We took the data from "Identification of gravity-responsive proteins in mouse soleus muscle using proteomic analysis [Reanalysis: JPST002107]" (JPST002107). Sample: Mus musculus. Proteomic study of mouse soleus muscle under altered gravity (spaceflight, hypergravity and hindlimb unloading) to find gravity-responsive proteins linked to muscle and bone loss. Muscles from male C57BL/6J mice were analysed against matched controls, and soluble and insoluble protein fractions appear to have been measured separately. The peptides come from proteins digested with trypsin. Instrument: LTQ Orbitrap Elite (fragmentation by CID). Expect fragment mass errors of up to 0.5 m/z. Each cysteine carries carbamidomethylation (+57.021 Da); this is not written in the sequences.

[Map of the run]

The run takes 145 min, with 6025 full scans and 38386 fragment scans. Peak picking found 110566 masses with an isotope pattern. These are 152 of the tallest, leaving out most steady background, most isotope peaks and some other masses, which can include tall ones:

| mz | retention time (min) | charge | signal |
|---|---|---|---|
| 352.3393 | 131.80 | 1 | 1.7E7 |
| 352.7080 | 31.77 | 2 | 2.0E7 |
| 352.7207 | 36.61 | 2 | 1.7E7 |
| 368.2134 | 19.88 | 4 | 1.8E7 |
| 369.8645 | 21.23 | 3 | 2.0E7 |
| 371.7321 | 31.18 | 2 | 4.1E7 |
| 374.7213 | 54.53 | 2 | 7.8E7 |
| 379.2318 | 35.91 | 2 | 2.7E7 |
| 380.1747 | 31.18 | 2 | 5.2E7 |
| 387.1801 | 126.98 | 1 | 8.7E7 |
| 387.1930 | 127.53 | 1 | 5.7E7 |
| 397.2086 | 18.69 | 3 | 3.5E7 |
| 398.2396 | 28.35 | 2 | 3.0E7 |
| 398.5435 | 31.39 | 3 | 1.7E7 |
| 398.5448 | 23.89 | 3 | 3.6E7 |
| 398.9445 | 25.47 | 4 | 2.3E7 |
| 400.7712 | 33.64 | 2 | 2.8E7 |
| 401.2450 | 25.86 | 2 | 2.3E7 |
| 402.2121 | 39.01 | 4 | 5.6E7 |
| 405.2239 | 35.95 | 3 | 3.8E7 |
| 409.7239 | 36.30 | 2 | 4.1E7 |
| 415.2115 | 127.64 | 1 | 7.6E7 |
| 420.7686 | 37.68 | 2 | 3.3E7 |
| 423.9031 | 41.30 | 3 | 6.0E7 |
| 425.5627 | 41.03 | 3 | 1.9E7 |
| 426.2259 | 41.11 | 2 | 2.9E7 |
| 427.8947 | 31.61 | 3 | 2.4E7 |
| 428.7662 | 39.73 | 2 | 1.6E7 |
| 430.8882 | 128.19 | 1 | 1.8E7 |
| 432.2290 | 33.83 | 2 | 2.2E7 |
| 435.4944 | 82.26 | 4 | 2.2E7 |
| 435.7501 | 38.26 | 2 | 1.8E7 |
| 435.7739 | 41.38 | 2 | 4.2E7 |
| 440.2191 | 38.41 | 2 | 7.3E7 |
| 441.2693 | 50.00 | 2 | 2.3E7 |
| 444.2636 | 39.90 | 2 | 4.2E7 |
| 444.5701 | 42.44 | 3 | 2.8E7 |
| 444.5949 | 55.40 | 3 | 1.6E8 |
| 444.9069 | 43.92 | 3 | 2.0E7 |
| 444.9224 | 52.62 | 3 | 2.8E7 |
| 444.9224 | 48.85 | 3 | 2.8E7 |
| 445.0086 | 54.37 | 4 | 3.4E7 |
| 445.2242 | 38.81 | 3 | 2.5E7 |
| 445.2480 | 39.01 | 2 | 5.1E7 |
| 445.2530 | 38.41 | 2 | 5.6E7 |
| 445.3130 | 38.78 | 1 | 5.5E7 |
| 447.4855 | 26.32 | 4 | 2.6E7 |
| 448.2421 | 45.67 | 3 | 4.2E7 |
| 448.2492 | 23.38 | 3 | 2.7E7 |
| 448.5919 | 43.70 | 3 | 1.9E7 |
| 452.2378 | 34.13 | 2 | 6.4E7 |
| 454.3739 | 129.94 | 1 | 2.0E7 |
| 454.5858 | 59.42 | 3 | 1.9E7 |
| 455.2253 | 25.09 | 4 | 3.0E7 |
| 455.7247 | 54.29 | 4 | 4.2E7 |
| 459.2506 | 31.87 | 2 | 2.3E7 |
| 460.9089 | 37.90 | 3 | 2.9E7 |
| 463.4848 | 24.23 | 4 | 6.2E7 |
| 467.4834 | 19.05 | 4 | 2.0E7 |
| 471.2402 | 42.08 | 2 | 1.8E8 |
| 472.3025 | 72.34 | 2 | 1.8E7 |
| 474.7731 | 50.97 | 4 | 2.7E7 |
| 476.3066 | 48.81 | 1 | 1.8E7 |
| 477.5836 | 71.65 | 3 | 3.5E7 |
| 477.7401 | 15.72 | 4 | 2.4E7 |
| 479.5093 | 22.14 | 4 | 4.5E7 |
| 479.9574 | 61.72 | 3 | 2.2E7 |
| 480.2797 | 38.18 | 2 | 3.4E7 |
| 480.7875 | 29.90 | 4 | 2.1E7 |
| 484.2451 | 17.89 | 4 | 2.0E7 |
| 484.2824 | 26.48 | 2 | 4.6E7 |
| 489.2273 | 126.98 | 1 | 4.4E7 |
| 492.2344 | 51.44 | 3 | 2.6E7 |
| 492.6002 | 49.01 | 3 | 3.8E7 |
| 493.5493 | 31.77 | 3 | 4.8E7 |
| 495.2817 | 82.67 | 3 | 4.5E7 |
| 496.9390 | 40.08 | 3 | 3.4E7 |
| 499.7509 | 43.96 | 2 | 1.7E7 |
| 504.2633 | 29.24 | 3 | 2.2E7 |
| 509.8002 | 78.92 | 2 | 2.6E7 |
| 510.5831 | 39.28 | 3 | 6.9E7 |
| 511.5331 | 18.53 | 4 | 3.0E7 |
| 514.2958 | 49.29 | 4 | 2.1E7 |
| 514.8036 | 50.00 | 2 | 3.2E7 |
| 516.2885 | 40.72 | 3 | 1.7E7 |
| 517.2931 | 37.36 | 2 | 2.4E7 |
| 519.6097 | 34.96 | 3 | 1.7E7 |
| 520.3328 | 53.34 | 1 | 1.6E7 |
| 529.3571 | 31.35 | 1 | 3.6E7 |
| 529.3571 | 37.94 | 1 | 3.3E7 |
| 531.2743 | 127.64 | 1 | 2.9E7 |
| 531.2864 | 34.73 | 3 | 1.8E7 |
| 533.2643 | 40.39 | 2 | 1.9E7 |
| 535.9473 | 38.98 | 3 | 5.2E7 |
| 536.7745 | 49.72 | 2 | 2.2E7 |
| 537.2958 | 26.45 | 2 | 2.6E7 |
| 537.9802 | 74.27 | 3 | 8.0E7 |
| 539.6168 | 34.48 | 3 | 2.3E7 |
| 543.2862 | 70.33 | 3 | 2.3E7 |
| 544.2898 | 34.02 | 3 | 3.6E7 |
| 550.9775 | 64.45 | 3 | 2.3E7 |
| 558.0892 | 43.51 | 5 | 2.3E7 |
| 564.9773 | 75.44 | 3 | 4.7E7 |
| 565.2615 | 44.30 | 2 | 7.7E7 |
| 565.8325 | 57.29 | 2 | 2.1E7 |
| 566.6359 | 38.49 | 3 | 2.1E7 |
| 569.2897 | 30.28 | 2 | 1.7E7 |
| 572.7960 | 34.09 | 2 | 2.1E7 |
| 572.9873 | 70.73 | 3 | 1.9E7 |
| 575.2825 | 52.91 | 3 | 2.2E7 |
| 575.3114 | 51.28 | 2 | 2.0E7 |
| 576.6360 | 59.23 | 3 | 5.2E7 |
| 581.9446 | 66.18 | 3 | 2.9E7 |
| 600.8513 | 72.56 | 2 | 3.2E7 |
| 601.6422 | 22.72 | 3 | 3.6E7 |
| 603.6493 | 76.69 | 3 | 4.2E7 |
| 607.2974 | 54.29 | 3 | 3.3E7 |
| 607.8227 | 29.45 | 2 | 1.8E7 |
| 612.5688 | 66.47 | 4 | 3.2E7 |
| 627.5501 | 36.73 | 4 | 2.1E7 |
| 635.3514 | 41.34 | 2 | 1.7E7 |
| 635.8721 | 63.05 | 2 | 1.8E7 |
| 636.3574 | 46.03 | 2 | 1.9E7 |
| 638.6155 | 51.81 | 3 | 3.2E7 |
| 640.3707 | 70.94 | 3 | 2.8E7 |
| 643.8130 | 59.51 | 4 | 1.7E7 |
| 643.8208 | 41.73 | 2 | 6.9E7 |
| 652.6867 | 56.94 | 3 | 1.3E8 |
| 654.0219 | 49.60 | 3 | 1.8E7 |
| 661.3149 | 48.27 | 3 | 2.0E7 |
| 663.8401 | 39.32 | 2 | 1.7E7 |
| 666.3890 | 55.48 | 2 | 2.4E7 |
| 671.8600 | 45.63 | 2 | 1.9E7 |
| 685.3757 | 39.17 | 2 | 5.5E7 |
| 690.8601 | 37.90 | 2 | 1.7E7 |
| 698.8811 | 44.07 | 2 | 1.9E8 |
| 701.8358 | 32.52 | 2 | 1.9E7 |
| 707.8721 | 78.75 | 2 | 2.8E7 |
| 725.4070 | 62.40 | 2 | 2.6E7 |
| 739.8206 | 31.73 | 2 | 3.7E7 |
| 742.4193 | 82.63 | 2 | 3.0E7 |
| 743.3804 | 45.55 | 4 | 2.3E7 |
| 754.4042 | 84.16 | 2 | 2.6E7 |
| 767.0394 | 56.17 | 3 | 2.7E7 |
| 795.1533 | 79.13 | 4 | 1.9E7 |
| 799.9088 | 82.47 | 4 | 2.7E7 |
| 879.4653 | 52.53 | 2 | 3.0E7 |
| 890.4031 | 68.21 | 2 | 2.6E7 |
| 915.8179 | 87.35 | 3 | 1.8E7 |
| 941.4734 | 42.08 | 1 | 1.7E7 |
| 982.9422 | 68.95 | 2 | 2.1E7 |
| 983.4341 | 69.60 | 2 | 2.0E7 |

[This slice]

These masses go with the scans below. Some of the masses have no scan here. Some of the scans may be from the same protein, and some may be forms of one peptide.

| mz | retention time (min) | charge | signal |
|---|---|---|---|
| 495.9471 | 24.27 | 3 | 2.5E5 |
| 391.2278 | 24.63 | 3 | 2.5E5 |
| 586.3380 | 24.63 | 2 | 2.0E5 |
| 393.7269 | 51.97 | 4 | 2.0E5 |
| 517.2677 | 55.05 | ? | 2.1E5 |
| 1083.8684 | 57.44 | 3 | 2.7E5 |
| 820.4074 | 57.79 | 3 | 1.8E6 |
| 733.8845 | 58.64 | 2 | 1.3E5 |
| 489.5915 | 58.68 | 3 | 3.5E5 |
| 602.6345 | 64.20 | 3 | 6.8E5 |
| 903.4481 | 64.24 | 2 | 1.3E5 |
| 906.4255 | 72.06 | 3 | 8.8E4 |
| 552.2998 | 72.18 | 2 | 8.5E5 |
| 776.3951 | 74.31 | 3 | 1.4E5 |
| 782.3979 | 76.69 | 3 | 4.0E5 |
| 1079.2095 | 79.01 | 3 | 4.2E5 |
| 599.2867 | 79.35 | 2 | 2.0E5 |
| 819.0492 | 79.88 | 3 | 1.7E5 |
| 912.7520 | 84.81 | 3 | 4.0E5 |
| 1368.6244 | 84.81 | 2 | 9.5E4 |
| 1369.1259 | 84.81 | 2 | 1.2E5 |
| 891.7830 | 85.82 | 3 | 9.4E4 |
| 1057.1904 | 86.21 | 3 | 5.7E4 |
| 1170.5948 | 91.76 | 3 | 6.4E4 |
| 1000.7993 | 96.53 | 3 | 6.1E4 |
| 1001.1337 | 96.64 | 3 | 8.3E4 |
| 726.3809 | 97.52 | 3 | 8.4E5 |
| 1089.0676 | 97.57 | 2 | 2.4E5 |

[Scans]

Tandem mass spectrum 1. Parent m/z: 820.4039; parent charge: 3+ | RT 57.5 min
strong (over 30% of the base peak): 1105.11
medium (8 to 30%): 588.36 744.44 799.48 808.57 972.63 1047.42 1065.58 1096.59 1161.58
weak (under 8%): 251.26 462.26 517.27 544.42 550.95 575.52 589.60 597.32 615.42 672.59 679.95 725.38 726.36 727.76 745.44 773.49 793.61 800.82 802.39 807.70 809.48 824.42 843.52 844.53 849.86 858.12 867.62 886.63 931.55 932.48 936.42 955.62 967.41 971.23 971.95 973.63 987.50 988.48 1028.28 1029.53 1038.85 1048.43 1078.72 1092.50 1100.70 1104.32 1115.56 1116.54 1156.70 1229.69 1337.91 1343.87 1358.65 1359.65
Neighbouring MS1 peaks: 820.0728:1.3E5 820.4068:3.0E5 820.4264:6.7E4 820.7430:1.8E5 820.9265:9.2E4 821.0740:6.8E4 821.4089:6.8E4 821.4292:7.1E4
Peptide candidates: {"HIDCAQVYQ[Deamidated]NEKEVGVALQEK": "55%", "HIDCAQVYQN[Deamidated]EKEVGVALQEK": "35%", "HIDCAQ[Deamidated]VYQNEKEVGVALQEK": "5%"}
The site of the modification is ambiguous.
Assigned peaks (top candidate):
m/z 1105.11: y19(2+)
m/z 1161.58: y20(2+)
m/z 1047.42: y18(2+)
m/z 744.44: y7
m/z 808.57: b13(2+)
m/z 588.36: y5
m/z 972.63: y9
m/z 725.38: b6
m/z 987.50: b8
m/z 843.52: y8
m/z 745.44: y7 iso1
m/z 824.42: b7
m/z 973.63: y9 iso1
m/z 615.42: y11(2+)
m/z 988.48: b8 iso1
m/z 1100.70: y10
m/z 672.59: y12(2+)
m/z 550.95: y10(2+)
m/z 251.26: b2
m/z 971.95: b17(2+)
m/z 1229.69: y11
m/z 844.53: y8 iso1
m/z 517.27: y4
m/z 597.32: b5
m/z 1343.87: y12

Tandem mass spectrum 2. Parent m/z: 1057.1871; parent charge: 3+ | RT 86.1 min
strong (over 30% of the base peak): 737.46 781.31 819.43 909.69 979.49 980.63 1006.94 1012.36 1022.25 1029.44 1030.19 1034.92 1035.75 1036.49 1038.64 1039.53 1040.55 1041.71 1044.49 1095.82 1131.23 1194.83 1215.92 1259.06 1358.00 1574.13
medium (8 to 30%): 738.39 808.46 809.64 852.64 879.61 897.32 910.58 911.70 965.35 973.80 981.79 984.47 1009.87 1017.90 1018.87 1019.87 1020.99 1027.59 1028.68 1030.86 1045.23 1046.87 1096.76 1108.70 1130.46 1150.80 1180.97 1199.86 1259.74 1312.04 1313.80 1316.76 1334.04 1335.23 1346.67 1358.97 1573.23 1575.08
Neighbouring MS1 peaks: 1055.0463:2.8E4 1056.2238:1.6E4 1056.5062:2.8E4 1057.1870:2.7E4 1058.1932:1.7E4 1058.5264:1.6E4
Peptide candidates: {"QGEEFEQKIGQPTLLLYVDAGAETM[Oxidation]TQR picked at isotope +1": "50%", "QGEEFEQ[Deamidated]KIGQPTLLLYVDAGAETM[Oxidation]TQR": "15%", "Q[Deamidated]GEEFEQKIGQPTLLLYVDAGAETM[Oxidation]TQR": "15%", "something else": "20%"}
Assigned peaks (top candidate):
m/z 980.63: y9
m/z 909.69: y8
m/z 1194.83: y11
m/z 1358.00: y12
m/z 1095.82: y10
m/z 1012.36: y18(2+)
m/z 852.64: y7
m/z 981.79: y9 iso1
m/z 910.58: y8 iso1
m/z 1358.97: y12 iso1
m/z 1096.76: y10 iso1

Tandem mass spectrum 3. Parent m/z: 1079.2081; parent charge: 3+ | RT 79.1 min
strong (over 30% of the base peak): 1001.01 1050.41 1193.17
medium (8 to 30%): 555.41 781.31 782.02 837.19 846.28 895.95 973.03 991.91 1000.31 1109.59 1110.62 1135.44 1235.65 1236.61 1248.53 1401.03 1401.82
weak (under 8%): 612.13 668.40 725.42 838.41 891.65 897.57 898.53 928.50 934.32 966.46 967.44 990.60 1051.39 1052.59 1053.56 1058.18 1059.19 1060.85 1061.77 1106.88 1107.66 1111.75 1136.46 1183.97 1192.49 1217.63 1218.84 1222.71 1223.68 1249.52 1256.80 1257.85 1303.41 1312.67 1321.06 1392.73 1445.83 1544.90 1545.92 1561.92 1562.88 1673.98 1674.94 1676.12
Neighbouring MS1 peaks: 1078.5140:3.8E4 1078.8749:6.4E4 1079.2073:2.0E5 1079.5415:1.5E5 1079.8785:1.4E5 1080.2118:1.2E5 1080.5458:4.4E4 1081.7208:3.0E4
Peptide candidates: no peptide assigned

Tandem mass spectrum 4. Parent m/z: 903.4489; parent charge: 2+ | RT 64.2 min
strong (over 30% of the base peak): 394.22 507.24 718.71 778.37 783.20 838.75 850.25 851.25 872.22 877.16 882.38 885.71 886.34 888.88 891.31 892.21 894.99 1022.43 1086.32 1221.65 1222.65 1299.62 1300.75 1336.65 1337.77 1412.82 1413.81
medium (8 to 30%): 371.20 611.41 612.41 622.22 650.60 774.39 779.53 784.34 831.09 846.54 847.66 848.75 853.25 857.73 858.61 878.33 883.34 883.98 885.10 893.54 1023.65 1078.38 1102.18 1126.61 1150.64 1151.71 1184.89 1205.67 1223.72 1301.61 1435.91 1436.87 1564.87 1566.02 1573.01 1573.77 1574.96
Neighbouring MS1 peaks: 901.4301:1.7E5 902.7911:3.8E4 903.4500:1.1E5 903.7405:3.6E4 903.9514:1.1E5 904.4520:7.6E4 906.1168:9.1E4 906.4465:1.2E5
Peptide candidates: {"IQEVDAQMLRDICSK": "99%"}
Assigned peaks:
m/z 1221.65: y10
m/z 783.20: y13(2+)
m/z 1299.62: b11
m/z 718.71: y12(2+)
m/z 1412.82: b12
m/z 778.37: y6
m/z 891.31: y7
m/z 507.24: y4
m/z 1222.65: y10 iso1
m/z 1022.43: y8
m/z 1300.75: b11 iso1
m/z 1336.65: y11
m/z 1337.77: y11 iso1
m/z 394.22: y3
m/z 1413.81: b12 iso1
m/z 1564.87: y13
m/z 611.41: y10(2+)
m/z 650.60: b11(2+)
m/z 1435.91: y12
m/z 1150.64: y9
m/z 1566.02: y13 iso1
m/z 622.22: y5
m/z 779.53: y6 iso1
m/z 371.20: b3
m/z 1436.87: y12 iso1

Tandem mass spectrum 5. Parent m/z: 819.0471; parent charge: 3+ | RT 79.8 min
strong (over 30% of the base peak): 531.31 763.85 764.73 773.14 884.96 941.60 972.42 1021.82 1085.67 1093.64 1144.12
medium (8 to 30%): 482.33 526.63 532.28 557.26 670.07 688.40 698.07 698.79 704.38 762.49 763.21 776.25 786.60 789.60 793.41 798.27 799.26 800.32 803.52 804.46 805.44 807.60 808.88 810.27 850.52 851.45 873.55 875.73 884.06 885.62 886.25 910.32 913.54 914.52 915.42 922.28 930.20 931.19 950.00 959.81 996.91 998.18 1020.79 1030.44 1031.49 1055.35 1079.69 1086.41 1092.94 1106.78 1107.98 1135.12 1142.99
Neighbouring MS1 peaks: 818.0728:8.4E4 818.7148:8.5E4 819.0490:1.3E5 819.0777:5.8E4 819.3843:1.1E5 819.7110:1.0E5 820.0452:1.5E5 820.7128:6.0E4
Peptide candidates: {"VADECIQIMGGMGFMKEPGVER picked at isotope +1": "20%", "VADECIQ[Deamidated]IMGGMGFMKEPGVER": "10%", "something else": "70%"}
A deamidated peptide is hard to tell from a heavier isotope of the unmodified one.
Assigned peaks (top candidate):
m/z 884.96: b16(2+)
m/z 763.85: y14(2+)
m/z 557.26: y5
m/z 698.07: y13(2+)
m/z 884.06: y16(2+)
m/z 1020.79: y18(2+)
m/z 998.18: b18(2+)
m/z 688.40: b6

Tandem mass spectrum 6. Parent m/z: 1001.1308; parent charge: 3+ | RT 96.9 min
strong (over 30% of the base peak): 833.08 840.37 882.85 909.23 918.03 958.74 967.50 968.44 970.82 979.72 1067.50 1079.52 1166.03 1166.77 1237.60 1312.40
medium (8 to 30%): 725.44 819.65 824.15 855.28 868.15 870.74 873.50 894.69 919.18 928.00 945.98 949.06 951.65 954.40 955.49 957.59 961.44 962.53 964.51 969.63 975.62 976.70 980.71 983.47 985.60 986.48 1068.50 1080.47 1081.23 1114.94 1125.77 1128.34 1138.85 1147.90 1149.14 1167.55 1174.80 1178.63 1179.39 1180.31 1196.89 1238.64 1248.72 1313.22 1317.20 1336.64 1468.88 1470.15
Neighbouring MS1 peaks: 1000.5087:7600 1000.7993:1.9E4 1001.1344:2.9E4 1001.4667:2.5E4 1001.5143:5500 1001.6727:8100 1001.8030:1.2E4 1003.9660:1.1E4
Peptide candidates: {"TGNPSHIGSIDPNCDVVAVVQDAFECAK picked at isotope +1": "75%", "TGNPSHIGSIDPN[Deamidated]CDVVAVVQDAFECAK": "10%", "something else": "15%"}
A deamidated peptide is hard to tell from a heavier isotope of the unmodified one.
Assigned peaks (top candidate):
m/z 968.44: y8
m/z 967.50: b19(2+)
m/z 1067.50: y9
m/z 1237.60: y11
m/z 882.85: b17(2+)
m/z 918.03: b18(2+)
m/z 833.08: b16(2+)
m/z 840.37: y7
m/z 1079.52: b11
m/z 1312.40: b25(2+)
m/z 1238.64: y11 iso1
m/z 1336.64: y12
m/z 964.51: b10
m/z 1081.23: b21(2+)
m/z 1068.50: y9 iso1
m/z 969.63: y8 iso1
m/z 961.44: y17(2+)
m/z 1080.47: b11 iso1
m/z 725.44: y6

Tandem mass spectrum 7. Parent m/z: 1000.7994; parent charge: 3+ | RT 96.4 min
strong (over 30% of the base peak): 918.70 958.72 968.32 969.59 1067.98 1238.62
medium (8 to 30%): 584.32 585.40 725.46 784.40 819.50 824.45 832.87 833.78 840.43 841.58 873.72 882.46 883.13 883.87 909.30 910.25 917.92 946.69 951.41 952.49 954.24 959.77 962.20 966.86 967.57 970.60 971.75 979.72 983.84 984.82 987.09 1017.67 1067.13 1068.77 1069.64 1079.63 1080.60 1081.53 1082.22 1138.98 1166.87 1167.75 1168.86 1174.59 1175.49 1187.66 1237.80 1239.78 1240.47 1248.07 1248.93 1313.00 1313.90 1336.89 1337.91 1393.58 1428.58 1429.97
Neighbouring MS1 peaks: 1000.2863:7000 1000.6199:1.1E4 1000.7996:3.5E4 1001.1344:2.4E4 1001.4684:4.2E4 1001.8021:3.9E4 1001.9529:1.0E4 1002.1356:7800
Peptide candidates: {"TGNPSHIGSIDPNCDVVAVVQDAFECAK": "90%"}
Assigned peaks:
m/z 968.32: y8
m/z 958.72: b19-H2O(2+)
m/z 1238.62: b24-H2O(2+)
m/z 840.43: y7
m/z 1237.80: y11
m/z 917.92: b18(2+)
m/z 882.46: b17(2+)
m/z 832.87: b16(2+)
m/z 967.57: b19(2+) or y27(3+)
m/z 1336.89: y12
m/z 1079.63: b11
m/z 1337.91: y12 iso1
m/z 725.46: y6
m/z 951.41: y8-NH3

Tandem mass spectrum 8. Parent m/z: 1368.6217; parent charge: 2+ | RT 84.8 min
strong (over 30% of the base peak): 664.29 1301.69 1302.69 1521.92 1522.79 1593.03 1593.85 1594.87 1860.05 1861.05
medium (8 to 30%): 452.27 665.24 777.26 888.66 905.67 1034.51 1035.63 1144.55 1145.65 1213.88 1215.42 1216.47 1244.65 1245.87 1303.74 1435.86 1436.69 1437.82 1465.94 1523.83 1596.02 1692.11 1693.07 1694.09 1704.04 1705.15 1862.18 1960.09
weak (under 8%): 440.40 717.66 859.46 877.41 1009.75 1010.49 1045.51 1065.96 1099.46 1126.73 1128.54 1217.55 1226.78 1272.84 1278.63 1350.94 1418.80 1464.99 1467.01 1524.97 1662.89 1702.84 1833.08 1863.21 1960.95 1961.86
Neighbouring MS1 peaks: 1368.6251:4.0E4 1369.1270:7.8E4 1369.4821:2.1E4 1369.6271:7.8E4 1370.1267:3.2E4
Peptide candidates: {"YFYDQCPAVAGYGPIEQLPDYNR": "99%"}
Assigned peaks:
m/z 1522.79: y13 iso1
m/z 1521.92: y13
m/z 1593.03: y14
m/z 1301.69: y11
m/z 664.29: y5
m/z 1302.69: y11 iso1
m/z 1860.05: y17
m/z 665.24: y5 iso1
m/z 1144.55: b9
m/z 1034.51: y8
m/z 1244.65: y10
m/z 452.27: y3
m/z 1213.88: y21(2+)
m/z 1215.42: b10
m/z 777.26: y6
m/z 905.67: y7
m/z 1960.09: b17
m/z 859.46: b6-H2O
m/z 1960.95: b17 iso1
m/z 1010.49: y18(2+)
m/z 1702.84: b15
m/z 877.41: b6
m/z 1045.51: b8
m/z 1226.78: y10-H2O

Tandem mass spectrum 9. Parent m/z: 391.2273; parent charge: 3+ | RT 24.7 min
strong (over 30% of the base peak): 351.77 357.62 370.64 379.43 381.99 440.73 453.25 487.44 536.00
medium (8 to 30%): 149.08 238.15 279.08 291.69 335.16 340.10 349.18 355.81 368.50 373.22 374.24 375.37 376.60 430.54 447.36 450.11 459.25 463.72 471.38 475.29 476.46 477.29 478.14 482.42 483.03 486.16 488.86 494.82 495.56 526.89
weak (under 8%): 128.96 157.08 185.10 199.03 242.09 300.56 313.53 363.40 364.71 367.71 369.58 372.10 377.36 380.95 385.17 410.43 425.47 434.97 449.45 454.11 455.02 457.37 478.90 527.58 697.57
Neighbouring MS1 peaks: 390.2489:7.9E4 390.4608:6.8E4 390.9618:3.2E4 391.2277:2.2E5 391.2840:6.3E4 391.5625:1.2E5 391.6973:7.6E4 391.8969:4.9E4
Peptide candidates: {"TPIKDAATGAVK": "99%"}
Assigned peaks:
m/z 536.00: y11(2+)
m/z 487.44: y10(2+)
m/z 475.29: y5
m/z 374.24: y4
m/z 349.18: b7(2+)
m/z 238.15: y5(2+)
m/z 463.72: b10(2+)
m/z 199.03: b2
m/z 697.57: b7
m/z 457.37: y5-H2O

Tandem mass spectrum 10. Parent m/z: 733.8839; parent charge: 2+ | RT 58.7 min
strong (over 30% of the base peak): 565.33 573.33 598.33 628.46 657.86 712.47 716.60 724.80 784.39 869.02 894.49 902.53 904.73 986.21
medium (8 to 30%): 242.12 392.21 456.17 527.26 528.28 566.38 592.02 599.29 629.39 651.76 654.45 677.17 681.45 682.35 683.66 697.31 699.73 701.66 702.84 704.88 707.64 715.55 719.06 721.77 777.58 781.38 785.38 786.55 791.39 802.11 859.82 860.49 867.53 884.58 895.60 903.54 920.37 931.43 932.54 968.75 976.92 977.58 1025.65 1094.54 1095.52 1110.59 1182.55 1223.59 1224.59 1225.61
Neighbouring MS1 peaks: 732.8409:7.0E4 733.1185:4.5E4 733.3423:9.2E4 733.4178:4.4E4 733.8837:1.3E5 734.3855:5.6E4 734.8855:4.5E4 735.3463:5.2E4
Peptide candidates: {"LSRTDLTDYLNR": "90%"}
Assigned peaks:
m/z 724.80: p-H2O(2+)
m/z 565.33: y4
m/z 902.53: b8
m/z 894.49: y7
m/z 573.33: b5
m/z 903.54: b8 iso1
m/z 566.38: y4 iso1
m/z 781.38: y6
m/z 1110.59: y9
m/z 884.58: b8-H2O

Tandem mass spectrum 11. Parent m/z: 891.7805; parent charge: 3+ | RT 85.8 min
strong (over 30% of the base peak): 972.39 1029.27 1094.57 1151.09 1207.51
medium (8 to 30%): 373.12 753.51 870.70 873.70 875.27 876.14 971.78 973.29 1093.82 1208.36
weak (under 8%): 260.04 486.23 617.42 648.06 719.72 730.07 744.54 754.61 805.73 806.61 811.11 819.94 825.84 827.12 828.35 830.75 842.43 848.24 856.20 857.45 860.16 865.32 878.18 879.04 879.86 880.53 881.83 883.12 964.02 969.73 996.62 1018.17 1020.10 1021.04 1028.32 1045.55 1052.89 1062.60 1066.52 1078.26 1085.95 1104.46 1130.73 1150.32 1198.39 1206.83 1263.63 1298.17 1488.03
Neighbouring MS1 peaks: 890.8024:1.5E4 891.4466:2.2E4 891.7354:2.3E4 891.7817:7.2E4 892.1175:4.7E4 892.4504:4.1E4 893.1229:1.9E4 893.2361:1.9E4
Peptide candidates: {"MQLIMLCYNPDFEKQ[Deamidated]KPEFLK": "60%", "MQLIMLCYN[Deamidated]PDFEKQKPEFLK": "20%", "something else": "20%"}
The site of the modification is ambiguous.
Assigned peaks (top candidate):
m/z 1094.57: y17(2+)
m/z 1207.51: b19(2+) or y19(2+)
m/z 1151.09: y18(2+)
m/z 1029.27: y16(2+)
m/z 972.39: y15(2+)
m/z 373.12: b3
m/z 811.11: y13(2+)
m/z 1021.04: b16(2+)
m/z 648.06: y10(2+)
m/z 617.42: b5
m/z 486.23: b4

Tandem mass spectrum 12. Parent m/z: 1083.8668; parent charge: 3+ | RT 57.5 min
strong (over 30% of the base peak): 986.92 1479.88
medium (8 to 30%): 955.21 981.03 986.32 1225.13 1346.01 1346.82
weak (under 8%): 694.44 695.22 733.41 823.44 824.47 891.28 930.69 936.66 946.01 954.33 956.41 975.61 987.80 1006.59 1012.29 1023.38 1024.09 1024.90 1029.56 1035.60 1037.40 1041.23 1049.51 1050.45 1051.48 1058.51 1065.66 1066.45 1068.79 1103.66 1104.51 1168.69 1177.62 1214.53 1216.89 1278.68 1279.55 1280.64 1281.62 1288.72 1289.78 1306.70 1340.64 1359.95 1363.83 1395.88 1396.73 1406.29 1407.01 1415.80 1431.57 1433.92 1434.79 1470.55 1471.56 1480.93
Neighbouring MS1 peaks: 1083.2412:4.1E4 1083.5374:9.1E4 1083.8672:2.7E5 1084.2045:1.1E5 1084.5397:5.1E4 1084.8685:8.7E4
Peptide candidates: {"YKPAVNQIECHPYLTQ[Deamidated]EKLIEYCHSK": "50%", "YKPAVN[Deamidated]QIECHPYLTQEKLIEYCHSK": "25%", "YKPAVNQ[Deamidated]IECHPYLTQEKLIEYCHSK": "5%", "something else": "20%"}
The site of the modification is ambiguous.
Assigned peaks (top candidate):
m/z 986.92: y24(3+)
m/z 1479.88: y24(2+)
m/z 981.03: y24-H2O(3+)
m/z 1346.01: y21(2+)
m/z 1225.13: y19(2+)
m/z 1168.69: y18(2+)
m/z 823.44: y6
m/z 1278.68: b21(2+)
m/z 1049.51: y8
m/z 1340.64: b11
m/z 694.44: y5
m/z 1177.62: y9
m/z 1306.70: y10
m/z 824.47: y6 iso1

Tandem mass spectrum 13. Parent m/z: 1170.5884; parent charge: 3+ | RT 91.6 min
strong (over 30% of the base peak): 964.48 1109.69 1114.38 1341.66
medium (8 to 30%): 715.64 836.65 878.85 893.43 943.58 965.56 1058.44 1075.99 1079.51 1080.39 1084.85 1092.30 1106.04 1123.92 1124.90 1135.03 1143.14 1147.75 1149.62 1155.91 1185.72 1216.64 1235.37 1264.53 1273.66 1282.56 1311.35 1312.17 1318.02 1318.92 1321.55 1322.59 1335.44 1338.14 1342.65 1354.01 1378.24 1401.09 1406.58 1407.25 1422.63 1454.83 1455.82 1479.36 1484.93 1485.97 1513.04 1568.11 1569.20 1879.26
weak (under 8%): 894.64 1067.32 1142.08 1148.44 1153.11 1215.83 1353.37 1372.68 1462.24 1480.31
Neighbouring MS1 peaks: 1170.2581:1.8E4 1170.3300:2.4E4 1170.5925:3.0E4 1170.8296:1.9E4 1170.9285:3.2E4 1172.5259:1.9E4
Peptide candidates: {"EVKQGEEFEQ[Deamidated]KIGQPTLLLYVDAGAETMTQR": "60%", "EVKQGEEFEQKIGQ[Deamidated]PTLLLYVDAGAETMTQR": "15%", "EVKQGEEFEQKIGQPTLLLYVDAGAETMTQR picked at isotope +1": "5%", "something else": "20%"}
Assigned peaks (top candidate):
m/z 964.48: y9
m/z 1341.66: y12
m/z 1454.83: y13
m/z 893.43: y8
m/z 1079.51: y10
m/z 1484.93: y26(2+)
m/z 1342.65: y12 iso1
m/z 1080.39: y10 iso1
m/z 965.56: y9 iso1
m/z 1479.36: b27-H2O(2+)
m/z 1216.64: b21(2+)
m/z 1455.82: y13 iso1
m/z 1282.56: y23(2+)
m/z 1058.44: b9-H2O
m/z 1153.11: y21(2+)

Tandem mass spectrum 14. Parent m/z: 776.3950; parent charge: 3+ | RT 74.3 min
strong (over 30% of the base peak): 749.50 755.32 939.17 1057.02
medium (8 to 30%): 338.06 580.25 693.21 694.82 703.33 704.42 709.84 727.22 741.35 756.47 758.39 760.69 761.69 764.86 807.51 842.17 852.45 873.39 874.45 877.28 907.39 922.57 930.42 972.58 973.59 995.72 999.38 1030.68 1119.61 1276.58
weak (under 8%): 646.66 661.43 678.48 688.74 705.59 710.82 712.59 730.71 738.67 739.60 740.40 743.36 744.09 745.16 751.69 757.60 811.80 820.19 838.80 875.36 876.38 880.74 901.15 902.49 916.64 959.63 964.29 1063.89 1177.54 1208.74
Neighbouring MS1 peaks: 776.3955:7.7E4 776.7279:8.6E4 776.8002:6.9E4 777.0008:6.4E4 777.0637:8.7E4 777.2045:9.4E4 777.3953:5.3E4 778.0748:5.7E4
Peptide candidates: no peptide assigned

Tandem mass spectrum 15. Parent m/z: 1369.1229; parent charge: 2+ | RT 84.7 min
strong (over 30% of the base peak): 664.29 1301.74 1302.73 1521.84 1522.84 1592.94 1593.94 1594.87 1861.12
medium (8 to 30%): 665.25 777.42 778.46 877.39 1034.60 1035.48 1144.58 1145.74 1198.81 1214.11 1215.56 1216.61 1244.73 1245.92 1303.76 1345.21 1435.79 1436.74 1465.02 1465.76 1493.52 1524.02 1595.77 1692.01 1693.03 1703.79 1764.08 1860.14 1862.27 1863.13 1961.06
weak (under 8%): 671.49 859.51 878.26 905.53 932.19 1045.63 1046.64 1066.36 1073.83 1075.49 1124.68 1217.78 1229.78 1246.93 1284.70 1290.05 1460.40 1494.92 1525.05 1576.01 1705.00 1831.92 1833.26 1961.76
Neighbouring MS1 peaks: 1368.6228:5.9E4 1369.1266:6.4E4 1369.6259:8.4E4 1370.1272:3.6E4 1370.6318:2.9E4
Peptide candidates: none found

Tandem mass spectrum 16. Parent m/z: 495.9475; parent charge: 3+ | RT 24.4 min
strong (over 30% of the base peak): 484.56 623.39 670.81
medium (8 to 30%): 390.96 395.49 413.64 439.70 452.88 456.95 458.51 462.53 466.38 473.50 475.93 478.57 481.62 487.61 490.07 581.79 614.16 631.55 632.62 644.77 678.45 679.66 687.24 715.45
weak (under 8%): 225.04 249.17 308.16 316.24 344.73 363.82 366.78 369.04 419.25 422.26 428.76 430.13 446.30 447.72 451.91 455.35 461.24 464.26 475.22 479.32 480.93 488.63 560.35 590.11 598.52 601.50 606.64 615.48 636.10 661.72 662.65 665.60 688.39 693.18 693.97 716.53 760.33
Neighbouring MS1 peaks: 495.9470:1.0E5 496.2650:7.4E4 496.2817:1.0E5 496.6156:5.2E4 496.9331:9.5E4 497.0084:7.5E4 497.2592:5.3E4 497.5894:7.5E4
Peptide candidates: none found

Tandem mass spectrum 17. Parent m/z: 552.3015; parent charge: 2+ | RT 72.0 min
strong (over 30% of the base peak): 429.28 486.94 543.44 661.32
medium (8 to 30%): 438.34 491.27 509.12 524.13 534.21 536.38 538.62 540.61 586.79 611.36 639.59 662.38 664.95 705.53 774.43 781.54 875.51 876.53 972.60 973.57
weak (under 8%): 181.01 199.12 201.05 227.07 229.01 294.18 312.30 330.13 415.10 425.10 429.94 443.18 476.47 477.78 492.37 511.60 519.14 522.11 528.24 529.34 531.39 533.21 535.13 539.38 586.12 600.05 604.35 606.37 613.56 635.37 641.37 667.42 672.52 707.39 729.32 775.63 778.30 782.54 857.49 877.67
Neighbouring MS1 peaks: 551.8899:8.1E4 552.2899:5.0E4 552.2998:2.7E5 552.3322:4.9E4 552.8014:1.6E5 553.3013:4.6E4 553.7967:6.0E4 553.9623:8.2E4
Peptide candidates: {"MPTLGLGTWK": "99%"}
Assigned peaks:
m/z 486.94: y9(2+)
m/z 543.44: p-H2O(2+)
m/z 661.32: y6
m/z 429.28: y8-H2O(2+)
m/z 972.60: y9
m/z 875.51: y8
m/z 662.38: y6 iso1
m/z 774.43: y7
m/z 973.57: y9 iso1
m/z 876.53: y8 iso1
m/z 491.27: y4
m/z 438.34: y8(2+)
m/z 330.13: b3
m/z 443.18: b4
m/z 775.63: y7 iso1
m/z 857.49: y8-H2O
m/z 229.01: b2
m/z 604.35: y5
m/z 201.05: a2
m/z 492.37: y4 iso1

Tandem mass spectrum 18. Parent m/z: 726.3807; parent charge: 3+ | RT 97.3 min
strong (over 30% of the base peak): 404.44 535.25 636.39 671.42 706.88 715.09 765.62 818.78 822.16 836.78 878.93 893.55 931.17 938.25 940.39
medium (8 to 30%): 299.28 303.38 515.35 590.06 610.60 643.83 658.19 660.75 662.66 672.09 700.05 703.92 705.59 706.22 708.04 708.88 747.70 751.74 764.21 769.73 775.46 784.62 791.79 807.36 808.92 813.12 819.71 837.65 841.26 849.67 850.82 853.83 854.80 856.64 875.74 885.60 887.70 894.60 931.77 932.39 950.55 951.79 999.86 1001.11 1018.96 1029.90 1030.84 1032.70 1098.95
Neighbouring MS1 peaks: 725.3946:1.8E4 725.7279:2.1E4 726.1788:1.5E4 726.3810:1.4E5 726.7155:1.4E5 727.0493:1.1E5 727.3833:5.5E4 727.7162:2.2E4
Peptide candidates: {"IGQPTLLLYVDAGAETMTQR": "99%"}
Assigned peaks:
m/z 836.78: b8
m/z 671.42: y12(2+) or b13(2+)
m/z 938.25: b18(2+)
m/z 878.93: b17-H2O(2+)
m/z 765.62: y6
m/z 636.39: y5
m/z 893.55: y8
m/z 940.39: y17(2+)
m/z 404.44: y3
m/z 706.88: b14(2+)
m/z 822.16: b16(2+)
m/z 818.78: b8-H2O
m/z 999.86: b9
m/z 662.66: b13-H2O(2+) or y12-H2O(2+)
m/z 837.65: b8 iso1
m/z 610.60: b6
m/z 813.12: b16-H2O(2+)
m/z 894.60: y8 iso1
m/z 590.06: y11(2+)
m/z 1098.95: b10
m/z 887.70: b17(2+)
m/z 303.38: y2
m/z 784.62: y14(2+)
m/z 841.26: y15(2+)
m/z 1032.70: y19(2+)

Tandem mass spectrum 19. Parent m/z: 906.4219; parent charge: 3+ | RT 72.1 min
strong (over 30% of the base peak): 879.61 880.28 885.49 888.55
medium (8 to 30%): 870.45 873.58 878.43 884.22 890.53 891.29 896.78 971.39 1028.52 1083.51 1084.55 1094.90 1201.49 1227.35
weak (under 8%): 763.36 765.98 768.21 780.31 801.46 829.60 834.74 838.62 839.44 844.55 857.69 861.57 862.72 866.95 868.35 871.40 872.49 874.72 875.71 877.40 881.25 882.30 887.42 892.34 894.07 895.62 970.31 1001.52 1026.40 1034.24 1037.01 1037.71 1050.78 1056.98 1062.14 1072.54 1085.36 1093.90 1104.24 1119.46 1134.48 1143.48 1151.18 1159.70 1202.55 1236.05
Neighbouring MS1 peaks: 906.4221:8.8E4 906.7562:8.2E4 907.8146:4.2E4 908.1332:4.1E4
Peptide candidates: {"SSFQVLNNPQAQQGCSCGSSFSVKV picked at isotope +1": "25%", "RGQTCVVHYTGEDPDLEGNDLQGR picked at isotope +1": "5%", "SSFQVLNN[Deamidated]PQAQQGCSCGSSFSVKV": "5%", "something else": "65%"}
Assigned peaks (top candidate):
m/z 971.39: y18(2+)
m/z 890.53: b8

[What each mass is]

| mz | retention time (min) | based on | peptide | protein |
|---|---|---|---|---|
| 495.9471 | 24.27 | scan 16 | not assigned | - |
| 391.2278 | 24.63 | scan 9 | TPIKDAATGAVK | Acadvl |
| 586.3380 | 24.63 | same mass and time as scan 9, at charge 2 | TPIKDAATGAVK | Acadvl |
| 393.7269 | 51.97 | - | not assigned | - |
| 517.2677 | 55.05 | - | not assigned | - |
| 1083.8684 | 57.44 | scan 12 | YKPAVNQIECHPYLTQ[Deamidated]EKLIEYCHSK (only a guess) | Akr1b1, if the peptide is right |
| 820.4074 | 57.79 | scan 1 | HIDCAQVYQ[Deamidated]NEKEVGVALQEK (site uncertain) | Akr1b1 |
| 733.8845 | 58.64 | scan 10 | LSRTDLTDYLNR | Uqcrc1 |
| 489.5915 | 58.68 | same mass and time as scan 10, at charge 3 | LSRTDLTDYLNR | Uqcrc1 |
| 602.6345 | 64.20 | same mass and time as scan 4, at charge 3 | IQEVDAQMLRDICSK | Uqcrc1 |
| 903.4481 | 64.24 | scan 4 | IQEVDAQMLRDICSK | Uqcrc1 |
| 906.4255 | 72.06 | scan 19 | SSFQVLNNPQAQQGCSCGSSFSVKV picked at isotope +1 (only a guess) | Isca2, if the peptide is right |
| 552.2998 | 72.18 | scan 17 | MPTLGLGTWK | Akr1b1 |
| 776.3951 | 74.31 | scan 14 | not assigned | - |
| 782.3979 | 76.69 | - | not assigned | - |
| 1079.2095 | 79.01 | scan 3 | not assigned | - |
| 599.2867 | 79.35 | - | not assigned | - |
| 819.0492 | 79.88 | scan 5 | VADECIQIMGGMGFMKEPGVER picked at isotope +1 (only a guess) | Acadvl, if the peptide is right |
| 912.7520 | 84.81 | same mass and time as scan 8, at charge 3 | YFYDQCPAVAGYGPIEQLPDYNR | Uqcrc1 |
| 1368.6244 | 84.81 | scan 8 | YFYDQCPAVAGYGPIEQLPDYNR | Uqcrc1 |
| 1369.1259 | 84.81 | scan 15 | not assigned | - |
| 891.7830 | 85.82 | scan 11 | MQLIMLCYNPDFEKQ[Deamidated]KPEFLK (site uncertain) | Gstm1 |
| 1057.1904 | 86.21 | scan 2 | QGEEFEQKIGQPTLLLYVDAGAETM[Oxidation]TQR picked at isotope +1 (modification uncertain) | Ak1 |
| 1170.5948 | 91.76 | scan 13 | EVKQGEEFEQ[Deamidated]KIGQPTLLLYVDAGAETMTQR (uncertain) | Ak1, if the peptide is right |
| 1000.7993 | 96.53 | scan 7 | TGNPSHIGSIDPNCDVVAVVQDAFECAK | Pdk4 |
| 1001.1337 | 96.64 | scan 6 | TGNPSHIGSIDPNCDVVAVVQDAFECAK picked at isotope +1 (uncertain) | Pdk4 |
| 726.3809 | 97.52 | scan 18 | IGQPTLLLYVDAGAETMTQR | Ak1 |
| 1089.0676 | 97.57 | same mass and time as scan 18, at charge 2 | IGQPTLLLYVDAGAETMTQR | Ak1 |

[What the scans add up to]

- Scans 1 and 17: 2 peptides of Aldo-keto reductase family 1 member B1 (Akr1b1, P45376). These scans cover residues 13-22 and 42-62 of its 316 residues. Scan 12 may belong here too.
- Scans 2 and 18: 2 peptides of Adenylate kinase isoenzyme 1 (Ak1, Q9R0Y5). These scans cover residues 101-128 of its 194 residues. Scan 13 may belong here too.
- Scans 4, 8 and 10: 3 peptides of Cytochrome b-c1 complex subunit 1, mitochondrial (Uqcrc1, Q9CZ13). These scans cover residues 211-222 and 433-470 of its 480 residues.